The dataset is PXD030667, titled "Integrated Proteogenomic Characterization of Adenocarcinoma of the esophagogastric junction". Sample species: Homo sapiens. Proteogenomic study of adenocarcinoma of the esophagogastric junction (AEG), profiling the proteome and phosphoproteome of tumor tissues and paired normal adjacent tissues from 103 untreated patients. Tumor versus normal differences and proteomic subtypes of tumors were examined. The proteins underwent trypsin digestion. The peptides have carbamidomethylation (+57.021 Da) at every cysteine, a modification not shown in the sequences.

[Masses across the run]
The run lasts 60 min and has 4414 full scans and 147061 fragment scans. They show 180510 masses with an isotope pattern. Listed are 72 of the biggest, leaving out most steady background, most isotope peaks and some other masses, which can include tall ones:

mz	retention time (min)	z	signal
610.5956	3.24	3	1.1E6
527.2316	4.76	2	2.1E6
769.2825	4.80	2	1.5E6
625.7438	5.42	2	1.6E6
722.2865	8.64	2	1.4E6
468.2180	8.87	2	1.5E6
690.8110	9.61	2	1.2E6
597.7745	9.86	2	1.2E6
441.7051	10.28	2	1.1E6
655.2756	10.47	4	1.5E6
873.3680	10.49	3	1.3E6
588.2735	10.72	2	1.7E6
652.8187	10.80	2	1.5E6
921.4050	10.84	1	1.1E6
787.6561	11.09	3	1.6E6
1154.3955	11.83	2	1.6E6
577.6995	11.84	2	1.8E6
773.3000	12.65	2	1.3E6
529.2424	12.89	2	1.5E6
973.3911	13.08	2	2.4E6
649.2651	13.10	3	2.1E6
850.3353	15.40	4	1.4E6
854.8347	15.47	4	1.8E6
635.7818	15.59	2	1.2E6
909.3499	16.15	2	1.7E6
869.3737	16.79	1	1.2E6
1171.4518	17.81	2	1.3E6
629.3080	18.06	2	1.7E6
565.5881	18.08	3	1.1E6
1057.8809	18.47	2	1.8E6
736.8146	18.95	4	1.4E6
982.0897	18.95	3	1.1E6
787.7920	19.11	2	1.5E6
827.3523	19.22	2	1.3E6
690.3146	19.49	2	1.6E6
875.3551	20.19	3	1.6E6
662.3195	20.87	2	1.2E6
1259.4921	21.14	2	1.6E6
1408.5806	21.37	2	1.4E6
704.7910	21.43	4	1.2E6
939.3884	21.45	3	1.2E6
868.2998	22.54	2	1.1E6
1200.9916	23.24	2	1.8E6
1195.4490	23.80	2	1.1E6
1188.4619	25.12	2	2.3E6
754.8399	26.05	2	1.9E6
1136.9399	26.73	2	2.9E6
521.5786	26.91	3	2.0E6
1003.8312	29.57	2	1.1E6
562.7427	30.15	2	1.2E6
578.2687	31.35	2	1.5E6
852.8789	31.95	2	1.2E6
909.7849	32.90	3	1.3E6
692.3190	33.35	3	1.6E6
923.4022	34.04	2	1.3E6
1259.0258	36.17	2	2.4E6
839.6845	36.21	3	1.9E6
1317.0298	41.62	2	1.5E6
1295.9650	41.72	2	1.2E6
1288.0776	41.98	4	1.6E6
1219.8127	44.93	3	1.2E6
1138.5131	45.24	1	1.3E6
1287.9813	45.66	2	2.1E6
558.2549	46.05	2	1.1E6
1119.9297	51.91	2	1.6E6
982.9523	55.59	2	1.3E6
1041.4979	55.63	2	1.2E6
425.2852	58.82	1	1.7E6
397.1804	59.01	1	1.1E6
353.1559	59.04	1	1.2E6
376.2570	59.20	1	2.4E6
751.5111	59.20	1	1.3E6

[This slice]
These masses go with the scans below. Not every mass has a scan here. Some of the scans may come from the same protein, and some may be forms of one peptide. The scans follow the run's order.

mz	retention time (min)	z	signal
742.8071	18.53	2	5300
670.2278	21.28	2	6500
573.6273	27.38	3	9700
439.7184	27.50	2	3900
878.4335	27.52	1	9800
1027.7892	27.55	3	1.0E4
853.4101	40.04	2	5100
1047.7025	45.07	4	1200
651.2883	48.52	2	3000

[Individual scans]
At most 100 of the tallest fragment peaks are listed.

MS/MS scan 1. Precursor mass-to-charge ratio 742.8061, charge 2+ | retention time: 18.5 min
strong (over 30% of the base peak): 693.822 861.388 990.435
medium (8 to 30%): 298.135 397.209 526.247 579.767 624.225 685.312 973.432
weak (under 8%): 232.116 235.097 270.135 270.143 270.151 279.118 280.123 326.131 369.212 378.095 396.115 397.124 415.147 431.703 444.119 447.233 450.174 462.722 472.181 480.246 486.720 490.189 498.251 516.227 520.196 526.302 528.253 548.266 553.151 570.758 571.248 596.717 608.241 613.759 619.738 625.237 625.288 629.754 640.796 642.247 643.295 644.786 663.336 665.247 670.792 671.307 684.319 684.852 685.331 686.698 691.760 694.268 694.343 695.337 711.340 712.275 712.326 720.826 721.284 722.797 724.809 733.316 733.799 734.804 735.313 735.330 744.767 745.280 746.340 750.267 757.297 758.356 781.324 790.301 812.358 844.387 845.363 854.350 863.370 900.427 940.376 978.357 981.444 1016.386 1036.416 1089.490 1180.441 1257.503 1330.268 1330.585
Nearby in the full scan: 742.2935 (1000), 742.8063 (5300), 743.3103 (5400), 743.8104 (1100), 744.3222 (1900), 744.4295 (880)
Call: VES[+79.9663]VEPSENEASK
ID confidence: 0.99
Other possibilities: none in contention
Source protein: Pinin (PNN, Q9H307)
Peak labels: {"b3-H3PO4": 298.135, "b3": 396.115, "b4-H3PO4": 397.209, "y9-H2O++": 486.720, "b5-H3PO4": 526.247, "y5": 548.266, "y11-H3PO4++": 579.767, "b5": 624.225, "precursor-H3PO4++": 693.822, "b6": 721.284, "precursor-H2O++": 733.799, "y7-H2O": 746.340, "b7-H2O": 790.301, "y8": 861.388, "y9": 990.435, "y10": 1089.490, "b10": 1180.441}

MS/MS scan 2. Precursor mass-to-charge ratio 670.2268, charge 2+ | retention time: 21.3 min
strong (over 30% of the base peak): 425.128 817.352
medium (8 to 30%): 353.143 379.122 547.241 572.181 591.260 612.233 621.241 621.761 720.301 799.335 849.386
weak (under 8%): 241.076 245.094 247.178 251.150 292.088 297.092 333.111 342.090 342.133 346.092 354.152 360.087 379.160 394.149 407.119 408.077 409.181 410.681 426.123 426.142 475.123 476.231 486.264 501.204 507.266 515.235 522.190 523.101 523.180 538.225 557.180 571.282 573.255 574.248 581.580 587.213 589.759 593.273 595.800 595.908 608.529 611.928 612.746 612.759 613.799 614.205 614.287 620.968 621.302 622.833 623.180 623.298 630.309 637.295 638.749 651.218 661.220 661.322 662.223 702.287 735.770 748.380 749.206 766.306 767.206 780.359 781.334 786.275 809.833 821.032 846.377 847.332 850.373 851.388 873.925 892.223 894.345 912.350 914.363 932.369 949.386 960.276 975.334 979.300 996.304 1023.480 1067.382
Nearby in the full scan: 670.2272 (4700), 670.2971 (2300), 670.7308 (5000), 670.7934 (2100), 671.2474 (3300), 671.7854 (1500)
Call: [-17.0265]-QES[+79.9663]DPEDDDVK
ID confidence: 0.99
Other possibilities: none in contention
Source protein: Pinin (PNN, Q9H307)
Peak labels: {"b2": 241.076, "b3": 408.077, "y7++": 409.181, "b4-H3PO4": 425.128, "y4": 476.231, "y9-H3PO4++": 501.204, "b4": 523.101, "internal PEDDD": 572.181, "y5-H2O": 573.255, "y5": 591.260, "precursor-H3PO4++": 621.241, "b6-H3PO4": 651.218, "precursor-H2O++": 661.220, "y6-H2O": 702.287, "y6": 720.301, "b6": 749.206, "y7-H2O": 799.335, "y7": 817.352, "y8-H2O": 914.363, "y8": 932.369, "b9-H3PO4": 996.304}

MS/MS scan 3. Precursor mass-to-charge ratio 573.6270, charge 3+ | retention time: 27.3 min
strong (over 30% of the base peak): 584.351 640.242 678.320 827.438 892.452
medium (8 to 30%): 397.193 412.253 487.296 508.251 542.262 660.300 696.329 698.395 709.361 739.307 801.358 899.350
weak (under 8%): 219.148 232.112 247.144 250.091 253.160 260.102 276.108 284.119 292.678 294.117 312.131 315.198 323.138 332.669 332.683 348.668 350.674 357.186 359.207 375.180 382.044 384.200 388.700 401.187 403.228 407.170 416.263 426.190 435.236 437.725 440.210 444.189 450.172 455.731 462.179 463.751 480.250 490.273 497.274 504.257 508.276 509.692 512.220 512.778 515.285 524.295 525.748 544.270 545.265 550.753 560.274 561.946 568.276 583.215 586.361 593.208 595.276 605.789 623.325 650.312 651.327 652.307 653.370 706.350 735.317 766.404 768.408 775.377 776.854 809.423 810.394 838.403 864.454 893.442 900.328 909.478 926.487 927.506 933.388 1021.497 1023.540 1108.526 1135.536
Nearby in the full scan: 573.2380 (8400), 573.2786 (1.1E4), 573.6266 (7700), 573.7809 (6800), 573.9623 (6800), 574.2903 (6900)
Call: TLSPGKENVSALDMEK
ID confidence: 0.90
Other possibilities: none in contention
Source protein: Pinin (PNN, Q9H307)
Peak labels: {"b6++": 292.678, "y7++": 397.193, "y8-H2O++": 437.725, "b9++": 463.751, "y10++": 568.276, "b6": 584.351, "y11-H2O++": 623.325, "y12-NH3++": 652.307, "y6": 706.350, "y13++": 709.361, "y7-H2O": 775.377, "y15++": 809.423, "b8-NH3": 810.394, "b8": 827.438, "y8": 892.452, "b9-NH3": 909.478, "b9": 926.487, "y10": 1135.536}

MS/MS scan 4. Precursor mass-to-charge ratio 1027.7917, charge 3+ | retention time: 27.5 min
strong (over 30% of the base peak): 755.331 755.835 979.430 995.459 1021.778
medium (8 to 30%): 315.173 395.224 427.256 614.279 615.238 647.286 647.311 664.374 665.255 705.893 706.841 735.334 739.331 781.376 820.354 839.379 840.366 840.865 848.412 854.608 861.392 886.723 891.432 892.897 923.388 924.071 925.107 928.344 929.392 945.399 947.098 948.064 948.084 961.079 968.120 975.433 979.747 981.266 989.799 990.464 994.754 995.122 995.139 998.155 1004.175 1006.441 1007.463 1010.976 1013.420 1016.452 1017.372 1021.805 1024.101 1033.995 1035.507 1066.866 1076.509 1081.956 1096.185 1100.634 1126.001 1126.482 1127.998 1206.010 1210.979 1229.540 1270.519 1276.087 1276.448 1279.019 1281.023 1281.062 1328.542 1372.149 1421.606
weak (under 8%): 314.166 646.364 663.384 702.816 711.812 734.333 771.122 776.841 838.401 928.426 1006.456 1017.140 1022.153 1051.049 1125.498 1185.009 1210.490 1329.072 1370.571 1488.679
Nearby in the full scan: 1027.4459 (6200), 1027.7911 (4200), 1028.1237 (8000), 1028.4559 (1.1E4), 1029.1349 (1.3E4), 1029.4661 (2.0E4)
Call: EIAIVHS[+79.9663]DAEKEQEEEEQKQEM[+15.9949]EVK
ID confidence: 0.90
Other possibilities: none in contention
Source protein: Pinin (PNN, Q9H307)
Peak labels: {"b3": 314.166, "b4": 427.256, "y10++": 647.311, "b6": 663.384, "y11-H2O++": 702.816, "y11++": 711.812, "b14-H3PO4++": 781.376, "y13++": 840.366, "y13++ isotope": 840.865, "b8": 945.399, "precursor-H3PO4+++": 995.139, "precursor-CH4SO+++": 1006.456, "b9": 1016.452, "precursor-H2O+++": 1021.778, "y8": 1035.507, "y18++": 1126.482, "y20-H3PO4++": 1229.540}

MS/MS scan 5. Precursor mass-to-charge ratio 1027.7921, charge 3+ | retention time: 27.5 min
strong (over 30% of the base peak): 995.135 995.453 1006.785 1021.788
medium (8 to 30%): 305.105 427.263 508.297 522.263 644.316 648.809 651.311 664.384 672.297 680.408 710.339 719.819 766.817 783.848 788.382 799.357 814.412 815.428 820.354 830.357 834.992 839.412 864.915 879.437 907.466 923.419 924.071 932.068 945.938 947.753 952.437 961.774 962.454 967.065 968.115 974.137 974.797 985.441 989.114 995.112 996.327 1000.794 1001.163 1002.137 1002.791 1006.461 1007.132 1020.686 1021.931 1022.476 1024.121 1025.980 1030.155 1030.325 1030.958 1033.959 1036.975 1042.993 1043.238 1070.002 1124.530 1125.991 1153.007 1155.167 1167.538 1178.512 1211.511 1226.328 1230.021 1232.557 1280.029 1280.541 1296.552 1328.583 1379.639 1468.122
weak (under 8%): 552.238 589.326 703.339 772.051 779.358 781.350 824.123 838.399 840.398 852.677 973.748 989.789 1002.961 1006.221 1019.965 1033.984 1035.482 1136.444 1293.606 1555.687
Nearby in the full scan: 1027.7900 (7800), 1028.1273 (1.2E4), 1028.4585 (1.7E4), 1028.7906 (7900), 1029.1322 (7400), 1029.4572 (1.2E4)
Call: EIAIVHS[+79.9663]DAEKEQEEEEQKQEM[+15.9949]EVK
ID confidence: 0.90
Other possibilities: none in contention
Source protein: Pinin (PNN, Q9H307)
Peak labels: {"b4": 427.263, "y4": 522.263, "y5": 651.311, "y6": 779.358, "b14++": 830.357, "y7": 907.466, "precursor-H3PO4+++": 995.135, "precursor-CH4SO+++": 1006.461, "precursor-H2O+++": 1021.788, "b21++": 1280.541, "y10": 1293.606, "b24++": 1468.122}

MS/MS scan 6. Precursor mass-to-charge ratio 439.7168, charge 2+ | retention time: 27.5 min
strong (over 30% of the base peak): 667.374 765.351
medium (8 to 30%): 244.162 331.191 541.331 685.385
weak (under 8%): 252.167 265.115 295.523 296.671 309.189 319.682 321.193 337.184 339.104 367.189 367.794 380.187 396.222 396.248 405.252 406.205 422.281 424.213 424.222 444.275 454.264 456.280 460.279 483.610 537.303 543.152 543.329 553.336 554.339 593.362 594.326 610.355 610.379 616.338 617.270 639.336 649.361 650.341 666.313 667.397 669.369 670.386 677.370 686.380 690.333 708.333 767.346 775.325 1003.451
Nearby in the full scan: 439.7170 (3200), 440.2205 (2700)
Call: IGS[+79.9663]PLSPK
ID confidence: 0.99
Other possibilities: none in contention
Source protein: La-related protein 1B (LARP1B, Q659C4)
Peak labels: {"y2": 244.162, "y3": 331.191, "b4-H3PO4": 337.184, "y4": 444.275, "b6-H3PO4": 537.303, "y5": 541.331, "y6-H3PO4": 610.355, "b6-H2O": 617.270, "y7-H3PO4": 667.374, "y6-H2O": 690.333, "y6": 708.333, "y7": 765.351}

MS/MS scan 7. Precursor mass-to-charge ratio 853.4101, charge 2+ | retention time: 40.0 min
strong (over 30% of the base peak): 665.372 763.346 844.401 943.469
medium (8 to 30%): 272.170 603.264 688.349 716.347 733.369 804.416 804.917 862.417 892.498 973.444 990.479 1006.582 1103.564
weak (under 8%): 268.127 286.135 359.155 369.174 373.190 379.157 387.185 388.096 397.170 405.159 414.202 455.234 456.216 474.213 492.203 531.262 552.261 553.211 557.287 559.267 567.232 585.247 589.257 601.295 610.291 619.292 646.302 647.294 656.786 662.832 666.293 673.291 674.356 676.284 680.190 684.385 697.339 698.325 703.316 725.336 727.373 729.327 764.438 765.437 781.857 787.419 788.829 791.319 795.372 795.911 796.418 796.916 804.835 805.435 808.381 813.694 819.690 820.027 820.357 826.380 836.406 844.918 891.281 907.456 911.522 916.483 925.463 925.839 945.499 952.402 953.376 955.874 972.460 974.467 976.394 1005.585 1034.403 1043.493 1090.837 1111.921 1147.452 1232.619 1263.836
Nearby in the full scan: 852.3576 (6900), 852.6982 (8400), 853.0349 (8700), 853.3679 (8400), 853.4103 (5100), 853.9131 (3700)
Call: PTSTSELQVPINS[+79.9663]PR
ID confidence: 0.99
Other possibilities: none in contention
Source protein: La-related protein 1B (LARP1B, Q659C4)
Peak labels: {"b3-H2O": 268.127, "y2": 272.170, "b3": 286.135, "b4-H2O": 369.174, "b4": 387.185, "internal STSE": 405.159, "y4-H3PO4": 455.234, "b5-H2O": 456.216, "b5": 474.213, "y4": 553.211, "b6-H2O": 585.247, "b6": 603.264, "y6-H3PO4": 665.372, "y5": 666.293, "a7": 688.349, "b7-H2O": 698.325, "b7": 716.347, "y6": 763.346, "y7-H3PO4": 764.438, "precursor-H3PO4++": 804.416, "precursor-H3PO4++ isotope": 804.917, "b8-H2O": 826.380, "b8": 844.401, "y7": 862.417, "y8-H3PO4": 892.498, "b9-H2O": 925.463, "b9": 943.469, "y8-H2O": 972.460, "y8-NH3": 973.444, "y8": 990.479, "y9-H3PO4": 1005.585, "y9-H3PO4 isotope": 1006.582, "y9": 1103.564, "y10": 1232.619}

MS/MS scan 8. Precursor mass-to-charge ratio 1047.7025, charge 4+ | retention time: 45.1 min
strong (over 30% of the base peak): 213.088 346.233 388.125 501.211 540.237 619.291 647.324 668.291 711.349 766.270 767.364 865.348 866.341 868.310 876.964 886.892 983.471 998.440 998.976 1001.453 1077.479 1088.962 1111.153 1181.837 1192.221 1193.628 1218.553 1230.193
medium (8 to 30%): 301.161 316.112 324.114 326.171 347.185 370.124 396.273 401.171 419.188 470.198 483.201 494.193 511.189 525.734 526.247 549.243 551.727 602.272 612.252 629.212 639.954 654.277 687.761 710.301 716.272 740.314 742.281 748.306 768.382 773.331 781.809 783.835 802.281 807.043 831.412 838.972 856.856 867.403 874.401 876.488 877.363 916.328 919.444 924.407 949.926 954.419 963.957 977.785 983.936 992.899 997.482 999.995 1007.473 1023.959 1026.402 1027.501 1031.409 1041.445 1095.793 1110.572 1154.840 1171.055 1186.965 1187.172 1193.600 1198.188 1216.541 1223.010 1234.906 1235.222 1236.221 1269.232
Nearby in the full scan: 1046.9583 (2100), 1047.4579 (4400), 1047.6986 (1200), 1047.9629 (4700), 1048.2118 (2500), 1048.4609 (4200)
Call: EEELEETGNQHNDVEIEEAGEEEEKEIAIVHS[+79.9663]DAEK
ID confidence: 0.90
Other possibilities: none in contention
Source protein: Pinin (PNN, Q9H307)
Peak labels: {"y3": 347.185, "b3-H2O": 370.124, "b3": 388.125, "b4-H2O": 483.201, "b4": 501.211, "b5-H2O": 612.252, "y5": 629.212, "y6-H3PO4": 668.291, "y6": 766.270, "y7-H3PO4": 767.364, "y7": 865.348, "b15++": 877.363, "y16-H3PO4++": 919.444, "y18-H3PO4++": 983.471, "b17++": 998.440, "y18-NH3++": 1023.959, "b9": 1031.409, "b31+++": 1187.172, "y11-H3PO4": 1193.628}

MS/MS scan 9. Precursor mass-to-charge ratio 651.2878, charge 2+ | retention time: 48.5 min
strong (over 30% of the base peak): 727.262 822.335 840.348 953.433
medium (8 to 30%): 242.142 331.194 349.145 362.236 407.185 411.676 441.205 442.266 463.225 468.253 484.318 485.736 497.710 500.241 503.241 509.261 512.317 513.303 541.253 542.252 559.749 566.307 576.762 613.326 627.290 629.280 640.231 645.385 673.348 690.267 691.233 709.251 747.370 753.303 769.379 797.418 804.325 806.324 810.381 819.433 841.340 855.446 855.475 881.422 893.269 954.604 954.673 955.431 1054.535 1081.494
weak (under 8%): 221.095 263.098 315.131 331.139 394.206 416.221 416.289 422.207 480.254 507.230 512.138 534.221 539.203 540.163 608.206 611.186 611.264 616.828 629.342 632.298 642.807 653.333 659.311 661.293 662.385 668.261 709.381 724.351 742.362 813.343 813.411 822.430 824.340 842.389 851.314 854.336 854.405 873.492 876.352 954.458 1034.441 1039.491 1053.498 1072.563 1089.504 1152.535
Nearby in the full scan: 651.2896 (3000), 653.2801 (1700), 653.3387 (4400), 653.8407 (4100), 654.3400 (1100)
Call: KNS[+79.9663]ETSILQAM
ID confidence: 0.90
Other possibilities: KNSET[+79.9663]SILQAM [0.10]
Source protein: La-related protein 1B (LARP1B, Q659C4)
Peak labels, assuming the first: {"y2": 221.095, "b7-H2O++": 411.676, "b4-H3PO4": 441.205, "internal SILQ": 442.266, "internal NS[+79.9663]ET": 512.138, "b9++": 541.253, "b5-H3PO4": 542.252, "b10++": 576.762, "b6-H3PO4": 629.280, "b5": 640.231, "b6-H2O": 709.251, "b6": 727.262, "b7-H3PO4": 742.362, "b7-H2O": 822.335, "b7": 840.348, "b8-H3PO4": 855.446, "b8": 953.433, "a9": 1053.498, "b10-H3PO4": 1054.535, "b9": 1081.494, "b10": 1152.535}

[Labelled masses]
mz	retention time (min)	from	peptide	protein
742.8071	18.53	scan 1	VES[+79.9663]VEPSENEASK	PNN
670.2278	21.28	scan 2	[-17.0265]-QES[+79.9663]DPEDDDVK	PNN
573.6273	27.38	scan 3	TLSPGKENVSALDMEK	PNN
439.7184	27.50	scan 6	IGS[+79.9663]PLSPK	LARP1B
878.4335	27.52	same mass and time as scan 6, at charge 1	IGS[+79.9663]PLSPK	LARP1B
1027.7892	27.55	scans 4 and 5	EIAIVHS[+79.9663]DAEKEQEEEEQKQEM[+15.9949]EVK	PNN
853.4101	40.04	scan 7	PTSTSELQVPINS[+79.9663]PR	LARP1B
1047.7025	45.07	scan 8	EEELEETGNQHNDVEIEEAGEEEEKEIAIVHS[+79.9663]DAEK	PNN
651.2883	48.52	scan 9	KNS[+79.9663]ETSILQAM (site uncertain)	LARP1B

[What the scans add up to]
- Scans 1, 2, 3, 4, 5 and 8: 5 peptides of Pinin (PNN, Q9H307). These scans cover residues 98-108, 316-365, 411-423 and 441-456 of its 717 residues.
- Scans 6, 7 and 9: 3 peptides of La-related protein 1B (LARP1B, Q659C4). These scans cover residues 338-356 and 888-902 of its 914 residues.